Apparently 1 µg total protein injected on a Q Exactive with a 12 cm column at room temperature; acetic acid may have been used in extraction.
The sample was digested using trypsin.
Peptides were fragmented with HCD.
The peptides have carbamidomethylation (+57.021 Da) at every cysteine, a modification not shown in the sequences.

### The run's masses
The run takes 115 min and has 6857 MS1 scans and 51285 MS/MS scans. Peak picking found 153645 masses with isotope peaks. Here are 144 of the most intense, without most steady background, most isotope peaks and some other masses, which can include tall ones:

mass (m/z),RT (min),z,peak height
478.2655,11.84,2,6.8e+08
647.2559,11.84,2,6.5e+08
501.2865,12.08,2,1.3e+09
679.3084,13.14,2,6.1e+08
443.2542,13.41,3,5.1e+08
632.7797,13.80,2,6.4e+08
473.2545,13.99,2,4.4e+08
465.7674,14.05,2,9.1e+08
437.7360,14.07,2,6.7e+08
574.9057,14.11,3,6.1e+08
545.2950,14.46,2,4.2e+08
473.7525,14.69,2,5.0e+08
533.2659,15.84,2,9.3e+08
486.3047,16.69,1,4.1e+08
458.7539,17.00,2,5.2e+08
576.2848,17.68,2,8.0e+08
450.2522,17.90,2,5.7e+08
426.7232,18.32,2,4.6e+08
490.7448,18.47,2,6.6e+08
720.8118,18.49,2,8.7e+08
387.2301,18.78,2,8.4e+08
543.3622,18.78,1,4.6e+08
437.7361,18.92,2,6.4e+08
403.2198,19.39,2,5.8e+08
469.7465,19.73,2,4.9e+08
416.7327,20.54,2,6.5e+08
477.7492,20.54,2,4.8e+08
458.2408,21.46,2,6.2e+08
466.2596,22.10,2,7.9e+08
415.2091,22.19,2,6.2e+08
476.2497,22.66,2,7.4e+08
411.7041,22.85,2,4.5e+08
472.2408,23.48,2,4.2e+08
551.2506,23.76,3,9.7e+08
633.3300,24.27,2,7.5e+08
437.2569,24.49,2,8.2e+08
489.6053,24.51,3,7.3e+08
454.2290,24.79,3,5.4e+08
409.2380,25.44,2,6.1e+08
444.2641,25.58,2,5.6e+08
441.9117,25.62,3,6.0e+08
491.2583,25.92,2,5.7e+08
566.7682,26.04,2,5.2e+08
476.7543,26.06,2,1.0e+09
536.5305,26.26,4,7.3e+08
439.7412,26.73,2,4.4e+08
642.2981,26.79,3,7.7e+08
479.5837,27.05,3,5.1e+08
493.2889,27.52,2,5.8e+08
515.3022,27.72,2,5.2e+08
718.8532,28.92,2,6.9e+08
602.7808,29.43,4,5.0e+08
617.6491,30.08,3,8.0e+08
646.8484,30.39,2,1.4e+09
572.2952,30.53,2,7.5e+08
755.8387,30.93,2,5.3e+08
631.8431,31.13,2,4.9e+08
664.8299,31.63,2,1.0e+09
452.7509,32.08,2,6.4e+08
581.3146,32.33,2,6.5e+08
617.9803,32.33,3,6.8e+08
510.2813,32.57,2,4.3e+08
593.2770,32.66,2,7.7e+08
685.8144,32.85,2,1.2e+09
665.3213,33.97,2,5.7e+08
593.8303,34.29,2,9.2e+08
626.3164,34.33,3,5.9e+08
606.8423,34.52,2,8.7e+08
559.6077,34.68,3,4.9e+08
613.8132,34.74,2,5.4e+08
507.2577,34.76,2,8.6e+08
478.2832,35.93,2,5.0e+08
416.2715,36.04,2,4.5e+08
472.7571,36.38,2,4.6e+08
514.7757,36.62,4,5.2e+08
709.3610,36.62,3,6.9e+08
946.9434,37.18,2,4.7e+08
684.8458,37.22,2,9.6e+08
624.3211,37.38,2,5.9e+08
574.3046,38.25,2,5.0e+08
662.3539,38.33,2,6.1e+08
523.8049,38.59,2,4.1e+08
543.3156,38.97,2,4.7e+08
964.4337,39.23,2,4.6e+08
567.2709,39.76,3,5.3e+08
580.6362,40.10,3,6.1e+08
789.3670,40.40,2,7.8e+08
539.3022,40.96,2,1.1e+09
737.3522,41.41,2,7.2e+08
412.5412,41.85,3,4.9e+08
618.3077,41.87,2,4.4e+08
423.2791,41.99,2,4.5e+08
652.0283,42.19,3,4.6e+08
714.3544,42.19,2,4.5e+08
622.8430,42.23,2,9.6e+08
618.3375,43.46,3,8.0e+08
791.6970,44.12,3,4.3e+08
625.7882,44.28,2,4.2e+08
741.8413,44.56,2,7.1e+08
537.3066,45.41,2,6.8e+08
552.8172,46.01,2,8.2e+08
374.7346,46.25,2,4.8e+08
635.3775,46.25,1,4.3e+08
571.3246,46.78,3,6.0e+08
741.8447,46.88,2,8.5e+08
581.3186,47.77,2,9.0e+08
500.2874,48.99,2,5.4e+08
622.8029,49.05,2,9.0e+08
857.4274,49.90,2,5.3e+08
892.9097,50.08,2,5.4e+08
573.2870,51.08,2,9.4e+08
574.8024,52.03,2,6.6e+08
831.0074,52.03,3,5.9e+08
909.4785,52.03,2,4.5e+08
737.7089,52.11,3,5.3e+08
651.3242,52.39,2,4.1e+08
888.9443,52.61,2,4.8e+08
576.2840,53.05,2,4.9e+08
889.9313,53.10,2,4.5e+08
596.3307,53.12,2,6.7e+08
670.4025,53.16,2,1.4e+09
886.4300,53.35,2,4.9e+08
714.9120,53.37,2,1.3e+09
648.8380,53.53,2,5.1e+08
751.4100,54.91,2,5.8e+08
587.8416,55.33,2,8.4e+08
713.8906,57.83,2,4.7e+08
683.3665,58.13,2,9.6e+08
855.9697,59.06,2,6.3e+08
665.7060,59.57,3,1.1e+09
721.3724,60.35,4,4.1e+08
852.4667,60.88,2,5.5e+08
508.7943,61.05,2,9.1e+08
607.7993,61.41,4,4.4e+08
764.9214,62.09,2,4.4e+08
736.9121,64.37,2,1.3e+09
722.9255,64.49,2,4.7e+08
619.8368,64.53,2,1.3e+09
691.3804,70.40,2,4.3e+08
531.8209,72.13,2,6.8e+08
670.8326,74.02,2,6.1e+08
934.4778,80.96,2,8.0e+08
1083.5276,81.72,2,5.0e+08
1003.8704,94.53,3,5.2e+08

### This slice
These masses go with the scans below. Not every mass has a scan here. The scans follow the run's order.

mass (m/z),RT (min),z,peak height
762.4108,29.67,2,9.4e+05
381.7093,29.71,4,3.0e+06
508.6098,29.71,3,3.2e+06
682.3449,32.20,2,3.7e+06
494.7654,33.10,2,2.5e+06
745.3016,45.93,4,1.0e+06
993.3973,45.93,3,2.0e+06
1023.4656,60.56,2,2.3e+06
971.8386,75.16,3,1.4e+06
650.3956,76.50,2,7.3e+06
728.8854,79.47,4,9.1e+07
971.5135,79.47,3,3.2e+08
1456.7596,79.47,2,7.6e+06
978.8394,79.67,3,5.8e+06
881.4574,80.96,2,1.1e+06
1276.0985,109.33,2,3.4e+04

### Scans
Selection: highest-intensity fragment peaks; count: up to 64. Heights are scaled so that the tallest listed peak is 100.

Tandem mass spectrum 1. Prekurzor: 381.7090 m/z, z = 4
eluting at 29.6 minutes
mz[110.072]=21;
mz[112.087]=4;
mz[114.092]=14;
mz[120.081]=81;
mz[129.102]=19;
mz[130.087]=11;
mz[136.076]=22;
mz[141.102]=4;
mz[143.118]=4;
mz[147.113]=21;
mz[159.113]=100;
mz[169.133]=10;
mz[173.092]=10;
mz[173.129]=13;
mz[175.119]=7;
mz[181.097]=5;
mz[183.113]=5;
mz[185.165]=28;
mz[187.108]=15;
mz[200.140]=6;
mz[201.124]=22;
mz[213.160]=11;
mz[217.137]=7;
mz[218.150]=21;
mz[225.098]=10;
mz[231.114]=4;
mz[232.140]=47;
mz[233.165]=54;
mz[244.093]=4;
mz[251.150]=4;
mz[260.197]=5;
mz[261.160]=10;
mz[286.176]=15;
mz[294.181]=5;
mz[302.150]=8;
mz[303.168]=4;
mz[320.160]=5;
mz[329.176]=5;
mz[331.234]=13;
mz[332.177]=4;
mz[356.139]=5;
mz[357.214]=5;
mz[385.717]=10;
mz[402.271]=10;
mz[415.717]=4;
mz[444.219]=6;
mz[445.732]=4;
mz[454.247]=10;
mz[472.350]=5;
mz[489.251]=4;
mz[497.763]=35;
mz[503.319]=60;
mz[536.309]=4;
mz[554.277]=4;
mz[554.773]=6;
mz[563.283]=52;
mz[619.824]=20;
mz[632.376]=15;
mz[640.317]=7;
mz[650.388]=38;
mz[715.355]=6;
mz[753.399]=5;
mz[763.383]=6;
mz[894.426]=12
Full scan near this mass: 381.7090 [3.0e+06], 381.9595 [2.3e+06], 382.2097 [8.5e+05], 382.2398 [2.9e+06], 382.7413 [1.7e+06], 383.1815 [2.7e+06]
Identified fragments:
imm(H): 110.07
imm(R-17): 112.09
a2: 159.11
y1: 175.12
b2: 187.11
y2: 232.14
b3: 286.18
y8(3+): 303.17
y6(2+): 329.18
y9(3+): 332.18
int MSH: 356.14
y7(2+): 385.72
y4: 444.22
y8-17(2+): 445.73
y8(2+): 454.25
y9-17(2+): 489.25
y9(2+): 497.76
y10-18(2+): 554.28
y10-17(2+): 554.77
y10(2+): 563.28
y11(2+): 619.82
y6-17: 640.32
y7-17: 753.40
Possible identities: {"SVVLMSHLGRPDGR": 0.99}
Likely also present: LFTALAK (2+, m/z 382.24): y1 147.11, y2 218.15, b2 261.16, y3 331.23, y4 402.27, y5 503.32, y6 650.39

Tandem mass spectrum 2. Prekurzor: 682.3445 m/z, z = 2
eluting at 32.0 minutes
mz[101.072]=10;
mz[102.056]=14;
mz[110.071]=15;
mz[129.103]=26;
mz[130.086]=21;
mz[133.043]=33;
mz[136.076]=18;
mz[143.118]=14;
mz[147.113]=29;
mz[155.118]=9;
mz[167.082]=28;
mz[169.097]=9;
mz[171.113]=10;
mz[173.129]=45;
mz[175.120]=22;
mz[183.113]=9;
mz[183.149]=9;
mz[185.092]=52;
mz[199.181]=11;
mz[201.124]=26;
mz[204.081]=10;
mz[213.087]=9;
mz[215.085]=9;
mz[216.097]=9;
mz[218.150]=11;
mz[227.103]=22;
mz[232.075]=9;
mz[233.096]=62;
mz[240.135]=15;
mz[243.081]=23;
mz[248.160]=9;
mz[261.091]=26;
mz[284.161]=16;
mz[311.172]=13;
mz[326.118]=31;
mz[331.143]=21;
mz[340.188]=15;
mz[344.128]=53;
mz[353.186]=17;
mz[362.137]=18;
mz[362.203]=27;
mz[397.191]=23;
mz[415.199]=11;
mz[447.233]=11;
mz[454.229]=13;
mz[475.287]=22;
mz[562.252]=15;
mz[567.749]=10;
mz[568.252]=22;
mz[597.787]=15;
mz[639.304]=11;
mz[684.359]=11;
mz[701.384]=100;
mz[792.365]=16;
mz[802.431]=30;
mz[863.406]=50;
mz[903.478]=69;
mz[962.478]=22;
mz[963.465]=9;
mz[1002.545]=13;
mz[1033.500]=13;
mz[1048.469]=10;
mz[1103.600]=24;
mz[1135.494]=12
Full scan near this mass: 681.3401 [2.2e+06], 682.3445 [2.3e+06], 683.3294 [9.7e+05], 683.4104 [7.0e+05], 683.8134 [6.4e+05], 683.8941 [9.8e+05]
Identified fragments:
a1: 102.06
y1-18: 129.10
y1-17: 130.09
y1: 147.11
int TV-28: 173.13
int TV-18: 183.11
int TV: 201.12
int NT: 216.10
int PE: 227.10
a2: 233.10
b2-18: 243.08
y2: 248.16
b2: 261.09
int PEI: 340.19
b3-18: 344.13
b3: 362.14
y3: 362.20
int PEIN: 454.23
y4: 475.29
b5: 562.25
y6-17: 684.36
y6: 701.38
y7: 802.43
y8: 903.48
y9: 1002.55
y10: 1103.60
Possible identities: {"EMTVTTPEINTK": 0.99}
Likely also present: GLCAVAQCESLR (2+, m/z 682.33): b2 171.11, y1 175.12, b3 331.14, y6 792.37, y7 863.41, y8 962.48

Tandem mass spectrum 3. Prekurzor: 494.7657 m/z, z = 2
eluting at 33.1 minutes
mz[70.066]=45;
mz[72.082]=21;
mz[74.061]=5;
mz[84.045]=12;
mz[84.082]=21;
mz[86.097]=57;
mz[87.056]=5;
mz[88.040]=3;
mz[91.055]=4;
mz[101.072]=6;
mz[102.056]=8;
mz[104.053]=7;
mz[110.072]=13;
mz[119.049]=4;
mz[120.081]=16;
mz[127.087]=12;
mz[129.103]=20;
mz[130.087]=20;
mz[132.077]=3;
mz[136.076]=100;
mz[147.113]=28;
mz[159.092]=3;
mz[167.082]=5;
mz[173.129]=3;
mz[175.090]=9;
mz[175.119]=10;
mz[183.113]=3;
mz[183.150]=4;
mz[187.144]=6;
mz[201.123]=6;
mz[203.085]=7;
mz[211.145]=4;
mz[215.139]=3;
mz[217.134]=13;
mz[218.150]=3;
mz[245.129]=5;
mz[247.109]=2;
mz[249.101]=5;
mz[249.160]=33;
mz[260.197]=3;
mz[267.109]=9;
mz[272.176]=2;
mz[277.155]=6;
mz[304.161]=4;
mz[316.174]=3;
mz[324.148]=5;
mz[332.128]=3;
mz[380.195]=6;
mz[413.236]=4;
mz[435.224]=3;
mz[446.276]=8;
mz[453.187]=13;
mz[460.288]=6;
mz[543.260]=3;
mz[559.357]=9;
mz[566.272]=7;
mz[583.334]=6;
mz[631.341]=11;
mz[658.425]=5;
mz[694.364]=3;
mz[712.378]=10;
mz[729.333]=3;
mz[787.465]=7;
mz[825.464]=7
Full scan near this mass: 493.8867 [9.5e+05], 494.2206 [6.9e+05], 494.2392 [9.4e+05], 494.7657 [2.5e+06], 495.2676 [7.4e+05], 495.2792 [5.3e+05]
Identified fragments:
imm(E-18): 84.05
imm(K-17): 84.08
imm(L/I): 86.10
imm(E): 102.06
imm(H): 110.07
y1-18: 129.10
y1-17: 130.09
imm(Y): 136.08
y1: 147.11
imm(W): 159.09
a2: 249.16
y2: 260.20
int EH: 267.11
b2: 277.16
int HW: 324.15
int LEH: 380.20
y6(2+): 413.24
y3: 446.28
int EHW: 453.19
b4: 543.26
int LEHW: 566.27
y4: 583.33
y5-18: 694.36
y5: 712.38
b5: 729.33
y6: 825.46
Possible identities: {"YLEHWIK": 0.99}

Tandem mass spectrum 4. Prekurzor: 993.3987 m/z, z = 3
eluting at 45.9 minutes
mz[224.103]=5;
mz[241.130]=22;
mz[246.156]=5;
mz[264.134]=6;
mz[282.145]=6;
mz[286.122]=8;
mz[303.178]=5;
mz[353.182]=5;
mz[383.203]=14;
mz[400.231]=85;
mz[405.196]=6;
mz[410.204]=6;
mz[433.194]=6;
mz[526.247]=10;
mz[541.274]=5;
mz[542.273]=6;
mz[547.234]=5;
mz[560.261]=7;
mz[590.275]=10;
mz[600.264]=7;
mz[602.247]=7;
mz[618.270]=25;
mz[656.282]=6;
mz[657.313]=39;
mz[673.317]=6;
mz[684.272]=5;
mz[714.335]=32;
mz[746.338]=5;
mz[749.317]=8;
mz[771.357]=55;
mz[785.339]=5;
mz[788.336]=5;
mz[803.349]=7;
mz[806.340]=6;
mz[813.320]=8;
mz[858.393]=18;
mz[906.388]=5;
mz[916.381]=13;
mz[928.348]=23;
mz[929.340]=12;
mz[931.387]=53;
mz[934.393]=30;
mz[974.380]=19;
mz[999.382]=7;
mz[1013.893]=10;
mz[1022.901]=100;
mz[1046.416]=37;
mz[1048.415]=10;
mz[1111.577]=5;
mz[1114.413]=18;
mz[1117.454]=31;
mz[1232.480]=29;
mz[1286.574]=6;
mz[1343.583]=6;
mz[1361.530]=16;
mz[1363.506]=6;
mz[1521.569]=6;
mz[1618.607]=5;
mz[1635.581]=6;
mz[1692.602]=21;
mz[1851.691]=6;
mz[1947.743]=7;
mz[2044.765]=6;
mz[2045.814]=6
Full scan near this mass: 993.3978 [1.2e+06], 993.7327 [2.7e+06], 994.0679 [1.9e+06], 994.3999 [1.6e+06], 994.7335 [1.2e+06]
Identified fragments:
y2: 246.16
int PPS-18: 264.13
int PPS: 282.15
int GMP: 286.12
y3: 303.18
int APPS: 353.18
y4-17: 383.20
y4: 400.23
int PPSAG: 410.20
int PGMF: 433.19
int PGMFGG: 547.23
y5: 560.26
b7: 602.25
y6: 657.31
y7: 714.34
b8: 749.32
y8: 771.36
b9: 806.34
b11-18: 916.38
y9: 931.39
b11: 934.39
y20(2+): 974.38
y21-18(2+): 1013.89
y21(2+): 1022.90
y10: 1046.42
y11: 1117.45
y12: 1232.48
b15: 1286.57
b16: 1343.58
y13: 1361.53
y14: 1521.57
y16: 1635.58
y17: 1692.60
y20: 1947.74
Possible identities: {"GAGMPGMFGGAPPSAGGGCEDADCGGPCPGAR": 0.99}

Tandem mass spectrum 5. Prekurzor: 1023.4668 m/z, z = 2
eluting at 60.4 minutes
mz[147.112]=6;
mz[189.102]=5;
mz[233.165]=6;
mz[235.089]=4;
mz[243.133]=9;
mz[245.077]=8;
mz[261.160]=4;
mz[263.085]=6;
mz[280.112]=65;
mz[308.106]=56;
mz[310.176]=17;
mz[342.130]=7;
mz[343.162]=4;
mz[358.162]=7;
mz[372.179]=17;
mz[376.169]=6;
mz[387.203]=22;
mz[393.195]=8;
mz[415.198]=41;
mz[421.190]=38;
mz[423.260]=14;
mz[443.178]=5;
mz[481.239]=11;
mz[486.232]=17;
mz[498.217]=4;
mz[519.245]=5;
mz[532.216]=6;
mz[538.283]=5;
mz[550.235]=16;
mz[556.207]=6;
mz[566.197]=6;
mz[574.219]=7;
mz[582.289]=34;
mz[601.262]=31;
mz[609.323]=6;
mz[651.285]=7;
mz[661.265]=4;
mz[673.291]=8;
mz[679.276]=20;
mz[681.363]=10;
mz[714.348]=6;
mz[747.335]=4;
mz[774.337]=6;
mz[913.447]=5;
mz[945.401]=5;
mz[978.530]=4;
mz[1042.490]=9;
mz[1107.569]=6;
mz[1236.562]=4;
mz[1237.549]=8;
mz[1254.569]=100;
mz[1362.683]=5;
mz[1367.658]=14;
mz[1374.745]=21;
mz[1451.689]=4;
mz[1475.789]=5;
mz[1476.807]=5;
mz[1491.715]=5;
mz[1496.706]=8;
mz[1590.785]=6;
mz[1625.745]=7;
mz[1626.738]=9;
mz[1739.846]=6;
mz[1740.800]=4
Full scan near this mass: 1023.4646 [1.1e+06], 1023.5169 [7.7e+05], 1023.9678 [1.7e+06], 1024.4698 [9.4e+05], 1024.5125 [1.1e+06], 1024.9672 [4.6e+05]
Identified fragments:
y1: 147.11
int FI-28: 233.17
int IE: 243.13
int DE: 245.08
int FI: 261.16
a2: 280.11
b2: 308.11
y2: 310.18
int PDE: 342.13
int IEE: 372.18
a3: 393.20
b3: 421.19
int PDET: 443.18
y4: 481.24
int FIEE: 519.25
b4-18: 532.22
b4: 550.24
int PDETM: 574.22
y5: 582.29
a5: 651.29
b5-18: 661.27
int PDETMV: 673.29
b5: 679.28
y6: 681.36
y8: 913.45
y9: 1042.49
y11-18: 1236.56
y11-17: 1237.55
y11: 1254.57
y12: 1367.66
y13: 1496.71
y14: 1625.75
y14+i: 1626.74
Possible identities: {"CFIEEIPDETMVTGNYK": 0.99}

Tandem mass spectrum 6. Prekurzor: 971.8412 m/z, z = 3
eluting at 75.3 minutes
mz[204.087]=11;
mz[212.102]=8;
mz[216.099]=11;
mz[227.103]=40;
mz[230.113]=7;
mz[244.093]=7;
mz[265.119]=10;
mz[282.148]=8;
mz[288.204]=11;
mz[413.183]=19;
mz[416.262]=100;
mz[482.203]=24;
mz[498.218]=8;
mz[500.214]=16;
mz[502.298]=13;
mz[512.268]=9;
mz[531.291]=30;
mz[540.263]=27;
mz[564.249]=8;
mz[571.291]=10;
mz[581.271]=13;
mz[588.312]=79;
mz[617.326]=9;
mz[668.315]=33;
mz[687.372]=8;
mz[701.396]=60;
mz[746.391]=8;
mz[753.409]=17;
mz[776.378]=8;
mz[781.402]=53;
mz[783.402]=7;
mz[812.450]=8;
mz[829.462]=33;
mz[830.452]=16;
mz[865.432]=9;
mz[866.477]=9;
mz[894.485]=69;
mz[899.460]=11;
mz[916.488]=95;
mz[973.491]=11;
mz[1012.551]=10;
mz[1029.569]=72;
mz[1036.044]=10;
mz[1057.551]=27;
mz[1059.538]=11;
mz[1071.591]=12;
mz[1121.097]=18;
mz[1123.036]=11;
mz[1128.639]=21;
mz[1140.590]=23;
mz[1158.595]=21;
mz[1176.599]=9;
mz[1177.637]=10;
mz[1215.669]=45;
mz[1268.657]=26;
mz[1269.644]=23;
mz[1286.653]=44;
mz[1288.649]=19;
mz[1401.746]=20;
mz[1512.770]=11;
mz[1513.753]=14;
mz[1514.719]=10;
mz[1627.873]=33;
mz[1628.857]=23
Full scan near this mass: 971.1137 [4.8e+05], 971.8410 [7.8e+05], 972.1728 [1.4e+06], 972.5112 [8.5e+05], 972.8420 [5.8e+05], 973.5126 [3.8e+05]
Identified fragments:
int TQ-18: 212.10
int SQ: 216.10
int PE: 227.10
int TQ: 230.11
int N[Deamidated]Q: 244.09
int YT: 265.12
y2: 288.20
int PEW: 413.18
y3: 416.26
int PEWS: 500.21
a5: 512.27
y4: 531.29
b5: 540.26
y5-17: 571.29
y5: 588.31
b6: 668.32
y6: 701.40
a7: 753.41
b7: 781.40
y7: 829.46
b8: 894.49
y8-17: 899.46
y8: 916.49
y9-17: 1012.55
y9: 1029.57
b9: 1057.55
y10: 1128.64
b10-18: 1140.59
b10: 1158.60
y11: 1215.67
b11-18: 1268.66
b11-17: 1269.64
b11: 1286.65
y12: 1401.75
b13: 1512.77
y13-17: 1513.75
y14: 1627.87
Possible identities: {"MSALHQIIYTQPEWSVLSQIGN[Deamidated]QLR": 0.95}

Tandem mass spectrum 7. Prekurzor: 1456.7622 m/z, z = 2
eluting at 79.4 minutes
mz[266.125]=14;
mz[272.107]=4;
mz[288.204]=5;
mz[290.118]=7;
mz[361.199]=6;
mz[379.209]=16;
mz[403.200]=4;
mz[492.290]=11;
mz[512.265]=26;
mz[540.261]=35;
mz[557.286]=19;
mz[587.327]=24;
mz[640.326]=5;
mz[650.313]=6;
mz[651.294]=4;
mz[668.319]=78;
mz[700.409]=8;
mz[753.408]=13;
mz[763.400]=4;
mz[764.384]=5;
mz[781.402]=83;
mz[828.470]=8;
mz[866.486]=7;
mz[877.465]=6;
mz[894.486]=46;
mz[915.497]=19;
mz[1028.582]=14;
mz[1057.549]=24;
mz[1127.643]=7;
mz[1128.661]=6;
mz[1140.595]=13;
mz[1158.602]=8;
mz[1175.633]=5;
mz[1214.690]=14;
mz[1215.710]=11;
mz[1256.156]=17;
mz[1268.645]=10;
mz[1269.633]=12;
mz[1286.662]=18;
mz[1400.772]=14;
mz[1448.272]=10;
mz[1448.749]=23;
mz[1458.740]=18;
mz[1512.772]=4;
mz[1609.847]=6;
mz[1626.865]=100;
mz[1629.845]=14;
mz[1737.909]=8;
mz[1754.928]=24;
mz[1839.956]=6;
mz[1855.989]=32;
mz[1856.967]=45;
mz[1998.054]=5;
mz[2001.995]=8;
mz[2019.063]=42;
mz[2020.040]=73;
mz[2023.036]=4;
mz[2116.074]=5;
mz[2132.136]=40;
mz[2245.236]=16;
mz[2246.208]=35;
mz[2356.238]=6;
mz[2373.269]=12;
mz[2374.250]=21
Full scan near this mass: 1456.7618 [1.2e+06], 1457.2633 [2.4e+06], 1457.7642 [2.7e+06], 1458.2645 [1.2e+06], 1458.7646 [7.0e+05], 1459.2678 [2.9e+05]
Relative to scan 6, the neutral mass is about 0.99 Da lighter. Recurring here: scan 6's b6, b7, b8, b9, b10, b11, b13 and y2. Moved by the same mass: that scan's y5 to 587.33, y6 to 700.41, y7 to 828.47, y8 to 915.50, y9 to 1028.58.
Identified fragments:
int HQ: 266.13
b3-18: 272.11
y2: 288.20
b3: 290.12
int LHQ: 379.21
b4: 403.20
a5: 512.27
b5: 540.26
y5: 587.33
a6: 640.33
b6-18: 650.31
b6-17: 651.29
b6: 668.32
y6: 700.41
a7: 753.41
b7-18: 763.40
b7-17: 764.38
b7: 781.40
y7: 828.47
b8-17: 877.47
b8: 894.49
y8: 915.50
y9: 1028.58
b9: 1057.55
y10: 1127.64
b10-18: 1140.60
b10: 1158.60
y11: 1214.69
b11-18: 1268.65
b11-17: 1269.63
b11: 1286.66
y12: 1400.77
precursor-17(2+): 1448.27
b13: 1512.77
y14-17: 1609.85
y14: 1626.87
y15-17: 1737.91
y15: 1754.93
y16: 1855.99
b17: 1998.05
y17-17: 2002.00
y17: 2019.06
y18: 2132.14
y19: 2245.24
y20-17: 2356.24
y20: 2373.27
Possible identities: {"MSALHQIIYTQPEWSVLSQIGNQLR": 0.99}

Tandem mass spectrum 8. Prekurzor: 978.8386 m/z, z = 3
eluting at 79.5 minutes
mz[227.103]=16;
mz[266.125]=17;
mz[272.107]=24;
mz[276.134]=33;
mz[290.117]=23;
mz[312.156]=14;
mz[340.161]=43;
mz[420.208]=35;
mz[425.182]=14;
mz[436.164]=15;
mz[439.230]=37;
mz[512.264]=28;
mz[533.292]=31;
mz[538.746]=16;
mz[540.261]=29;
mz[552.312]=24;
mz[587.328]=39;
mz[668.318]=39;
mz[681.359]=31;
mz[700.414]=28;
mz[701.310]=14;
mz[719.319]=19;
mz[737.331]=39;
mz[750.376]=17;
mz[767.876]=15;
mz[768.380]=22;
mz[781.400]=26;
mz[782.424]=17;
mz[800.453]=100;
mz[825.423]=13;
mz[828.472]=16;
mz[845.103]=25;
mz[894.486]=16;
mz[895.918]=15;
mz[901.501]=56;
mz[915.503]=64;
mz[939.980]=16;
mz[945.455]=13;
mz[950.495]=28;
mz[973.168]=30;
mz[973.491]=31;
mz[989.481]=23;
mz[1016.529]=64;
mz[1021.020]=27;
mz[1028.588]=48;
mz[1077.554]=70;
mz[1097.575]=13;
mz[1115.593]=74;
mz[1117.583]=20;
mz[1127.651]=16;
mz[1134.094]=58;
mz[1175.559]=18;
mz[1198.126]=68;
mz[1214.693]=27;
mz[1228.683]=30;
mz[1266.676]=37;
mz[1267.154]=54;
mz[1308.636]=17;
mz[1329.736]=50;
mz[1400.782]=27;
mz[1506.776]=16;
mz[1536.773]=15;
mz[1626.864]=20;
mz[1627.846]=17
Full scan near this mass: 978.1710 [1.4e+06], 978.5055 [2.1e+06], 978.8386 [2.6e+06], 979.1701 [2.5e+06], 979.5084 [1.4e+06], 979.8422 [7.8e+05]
Identified fragments: no ion series assigned
Possible identities: unassigned

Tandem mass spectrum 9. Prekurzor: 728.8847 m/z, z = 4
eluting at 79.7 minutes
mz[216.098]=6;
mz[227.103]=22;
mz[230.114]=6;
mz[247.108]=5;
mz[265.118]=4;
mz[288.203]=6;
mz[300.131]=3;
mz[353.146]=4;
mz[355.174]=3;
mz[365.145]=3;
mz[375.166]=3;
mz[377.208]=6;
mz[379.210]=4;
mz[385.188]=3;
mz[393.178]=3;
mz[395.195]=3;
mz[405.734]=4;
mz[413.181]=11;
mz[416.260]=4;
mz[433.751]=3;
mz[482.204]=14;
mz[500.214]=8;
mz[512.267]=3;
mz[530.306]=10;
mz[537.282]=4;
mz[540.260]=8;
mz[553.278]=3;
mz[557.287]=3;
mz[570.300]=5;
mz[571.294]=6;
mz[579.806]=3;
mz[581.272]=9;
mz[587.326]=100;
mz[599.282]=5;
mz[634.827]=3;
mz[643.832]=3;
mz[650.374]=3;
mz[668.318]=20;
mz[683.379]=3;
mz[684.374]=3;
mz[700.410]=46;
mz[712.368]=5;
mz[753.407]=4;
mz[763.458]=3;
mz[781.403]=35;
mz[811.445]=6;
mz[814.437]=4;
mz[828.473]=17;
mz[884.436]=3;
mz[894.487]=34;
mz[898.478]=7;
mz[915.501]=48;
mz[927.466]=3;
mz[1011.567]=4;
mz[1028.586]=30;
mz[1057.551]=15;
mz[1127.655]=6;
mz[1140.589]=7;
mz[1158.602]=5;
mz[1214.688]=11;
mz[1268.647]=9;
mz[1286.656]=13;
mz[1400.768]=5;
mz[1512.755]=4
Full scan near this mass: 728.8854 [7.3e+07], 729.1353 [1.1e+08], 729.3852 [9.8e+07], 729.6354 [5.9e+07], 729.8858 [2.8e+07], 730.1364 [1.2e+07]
Same neutral mass as scan 7, in a different charge state and at about the same time. Recurring here: that scan's y5, y6, y7, y8, y9, y10, y11 and y12.
Identified fragments:
int SQ: 216.10
int PE: 227.10
int TQ: 230.11
int YT-18: 247.11
int YT: 265.12
y2: 288.20
int GNQ: 300.13
int YTQ-18: 375.17
int LHQ: 379.21
b4-18: 385.19
int YTQ: 393.18
int PEW: 413.18
y3: 416.26
int PEWS: 500.21
a5: 512.27
y4: 530.31
b5: 540.26
y5-17: 570.30
b10-17(2+): 571.29
b10(2+): 579.81
y5: 587.33
int PEWSV: 599.28
b11-18(2+): 634.83
b11(2+): 643.83
b6: 668.32
y6-17: 683.38
y6: 700.41
int PEWSVL: 712.37
a7: 753.41
b7: 781.40
y7-17: 811.45
y7: 828.47
b15-18(2+): 884.44
b8: 894.49
y8-17: 898.48
y8: 915.50
y9-17: 1011.57
y9: 1028.59
b9: 1057.55
y10: 1127.66
b10-18: 1140.59
b10: 1158.60
y11: 1214.69
b11-18: 1268.65
b11: 1286.66
y12: 1400.77
b13: 1512.76
Possible identities: {"MSALHQIIYTQPEWSVLSQIGNQLR": 0.99}

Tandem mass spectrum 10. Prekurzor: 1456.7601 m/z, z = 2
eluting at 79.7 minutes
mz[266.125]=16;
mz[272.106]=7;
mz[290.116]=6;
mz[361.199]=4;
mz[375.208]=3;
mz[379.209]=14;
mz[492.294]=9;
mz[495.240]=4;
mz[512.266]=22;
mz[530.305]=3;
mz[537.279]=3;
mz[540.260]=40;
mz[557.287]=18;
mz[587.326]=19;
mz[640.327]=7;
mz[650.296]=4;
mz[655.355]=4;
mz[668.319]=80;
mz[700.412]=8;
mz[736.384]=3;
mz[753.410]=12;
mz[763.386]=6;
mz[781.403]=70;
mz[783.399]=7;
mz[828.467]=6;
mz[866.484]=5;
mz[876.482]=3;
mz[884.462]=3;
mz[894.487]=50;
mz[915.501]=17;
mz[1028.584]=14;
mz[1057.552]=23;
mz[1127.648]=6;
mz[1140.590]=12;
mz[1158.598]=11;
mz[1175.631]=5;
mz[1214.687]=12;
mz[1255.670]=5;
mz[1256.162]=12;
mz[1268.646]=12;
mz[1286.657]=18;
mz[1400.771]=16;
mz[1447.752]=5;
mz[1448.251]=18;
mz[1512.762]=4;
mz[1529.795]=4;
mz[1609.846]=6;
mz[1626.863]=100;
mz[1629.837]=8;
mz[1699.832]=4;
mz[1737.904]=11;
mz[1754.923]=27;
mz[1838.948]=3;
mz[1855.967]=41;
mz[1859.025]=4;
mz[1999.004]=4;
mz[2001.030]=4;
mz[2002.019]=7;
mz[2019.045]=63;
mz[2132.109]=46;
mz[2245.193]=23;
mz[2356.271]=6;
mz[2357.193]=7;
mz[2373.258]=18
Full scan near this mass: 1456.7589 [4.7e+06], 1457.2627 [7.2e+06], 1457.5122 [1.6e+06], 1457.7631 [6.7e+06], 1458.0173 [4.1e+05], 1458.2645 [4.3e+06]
Same neutral mass as scan 9, at another charge and at about the same time. Shared peaks include that scan's y5, y6, y7, y8, y9, y10, y11 and y12.
Identified fragments:
int HQ: 266.13
b3-18: 272.11
b3: 290.12
int LHQ: 379.21
int LHQI: 492.29
a5: 512.27
y4: 530.31
b5: 540.26
y5: 587.33
a6: 640.33
b6: 668.32
y6: 700.41
a7: 753.41
b7-18: 763.39
b7: 781.40
y7: 828.47
b8-18: 876.48
b8: 894.49
y8: 915.50
y9: 1028.58
b9: 1057.55
y10: 1127.65
b10-18: 1140.59
b10: 1158.60
y11: 1214.69
y21(2+): 1255.67
y21(2+)+i: 1256.16
b11-18: 1268.65
b11: 1286.66
y12: 1400.77
precursor-18(2+): 1447.75
precursor-17(2+): 1448.25
b13: 1512.76
y13: 1529.80
y14-17: 1609.85
y14: 1626.86
y15-17: 1737.90
y15: 1754.92
y16-17: 1838.95
y16: 1855.97
y17-18: 2001.03
y17-17: 2002.02
y17: 2019.05
y18: 2132.11
y19: 2245.19
y20: 2373.26
Possible identities: {"MSALHQIIYTQPEWSVLSQIGNQLR": 0.99}

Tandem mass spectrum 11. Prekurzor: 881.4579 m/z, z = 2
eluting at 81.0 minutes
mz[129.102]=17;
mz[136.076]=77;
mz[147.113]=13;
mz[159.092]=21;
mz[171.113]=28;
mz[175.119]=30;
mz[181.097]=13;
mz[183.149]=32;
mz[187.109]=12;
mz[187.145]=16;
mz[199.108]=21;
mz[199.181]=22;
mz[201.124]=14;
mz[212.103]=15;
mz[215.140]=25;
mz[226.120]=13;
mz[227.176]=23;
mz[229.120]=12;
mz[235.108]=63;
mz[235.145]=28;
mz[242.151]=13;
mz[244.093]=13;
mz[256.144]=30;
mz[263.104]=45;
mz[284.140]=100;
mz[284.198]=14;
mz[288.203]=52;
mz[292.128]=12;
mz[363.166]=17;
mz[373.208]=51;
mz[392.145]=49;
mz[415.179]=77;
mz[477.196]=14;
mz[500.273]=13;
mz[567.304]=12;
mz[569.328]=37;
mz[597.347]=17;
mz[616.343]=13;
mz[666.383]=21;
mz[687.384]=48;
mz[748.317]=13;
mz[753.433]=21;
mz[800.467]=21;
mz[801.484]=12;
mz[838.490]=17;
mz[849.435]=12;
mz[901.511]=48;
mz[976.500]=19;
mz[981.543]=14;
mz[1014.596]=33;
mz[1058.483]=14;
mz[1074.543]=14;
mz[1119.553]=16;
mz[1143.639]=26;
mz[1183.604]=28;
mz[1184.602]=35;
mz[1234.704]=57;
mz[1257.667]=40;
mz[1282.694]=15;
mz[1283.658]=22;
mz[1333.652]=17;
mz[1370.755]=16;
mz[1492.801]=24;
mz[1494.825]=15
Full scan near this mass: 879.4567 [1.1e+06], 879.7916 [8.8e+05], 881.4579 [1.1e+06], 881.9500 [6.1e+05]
Identified fragments:
y1: 175.12
a2: 235.11
b2: 263.10
int IAV: 284.20
y2: 288.20
b3: 392.15
y5: 616.34
y6: 687.38
b6: 748.32
y7: 800.47
y8: 901.51
y9: 1014.60
y10: 1143.64
y12: 1370.76
Possible identities: {"DFEINELTIAVNDLR": 0.99}

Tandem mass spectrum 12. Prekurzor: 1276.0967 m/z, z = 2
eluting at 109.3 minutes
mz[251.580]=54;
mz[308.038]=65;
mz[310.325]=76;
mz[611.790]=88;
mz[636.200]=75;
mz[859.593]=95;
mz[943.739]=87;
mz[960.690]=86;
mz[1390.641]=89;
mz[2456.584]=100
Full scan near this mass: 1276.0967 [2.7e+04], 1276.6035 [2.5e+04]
Identified fragments:
y12: 1390.64
Possible identities: {"RGSLFCPM[Oxidation]PVTPEILSDSEEDR": 0.40, "none of these": 0.60}

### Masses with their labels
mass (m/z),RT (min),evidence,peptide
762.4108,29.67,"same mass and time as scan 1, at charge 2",SVVLMSHLGRPDGR
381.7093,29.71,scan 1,SVVLMSHLGRPDGR
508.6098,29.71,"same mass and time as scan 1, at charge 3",SVVLMSHLGRPDGR
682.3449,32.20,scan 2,EMTVTTPEINTK
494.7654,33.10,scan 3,YLEHWIK
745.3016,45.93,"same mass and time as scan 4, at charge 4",GAGMPGMFGGAPPSAGGGCEDADCGGPCPGAR
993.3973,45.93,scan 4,GAGMPGMFGGAPPSAGGGCEDADCGGPCPGAR
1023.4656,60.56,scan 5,CFIEEIPDETMVTGNYK
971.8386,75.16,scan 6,MSALHQIIYTQPEWSVLSQIGN[Deamidated]QLR
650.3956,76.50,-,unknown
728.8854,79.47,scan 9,MSALHQIIYTQPEWSVLSQIGNQLR
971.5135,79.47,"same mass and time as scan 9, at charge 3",MSALHQIIYTQPEWSVLSQIGNQLR
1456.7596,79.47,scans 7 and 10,MSALHQIIYTQPEWSVLSQIGNQLR
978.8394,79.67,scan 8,unknown
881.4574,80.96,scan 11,DFEINELTIAVNDLR
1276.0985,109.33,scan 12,RGSLFCPM[Oxidation]PVTPEILSDSEEDR (only a guess)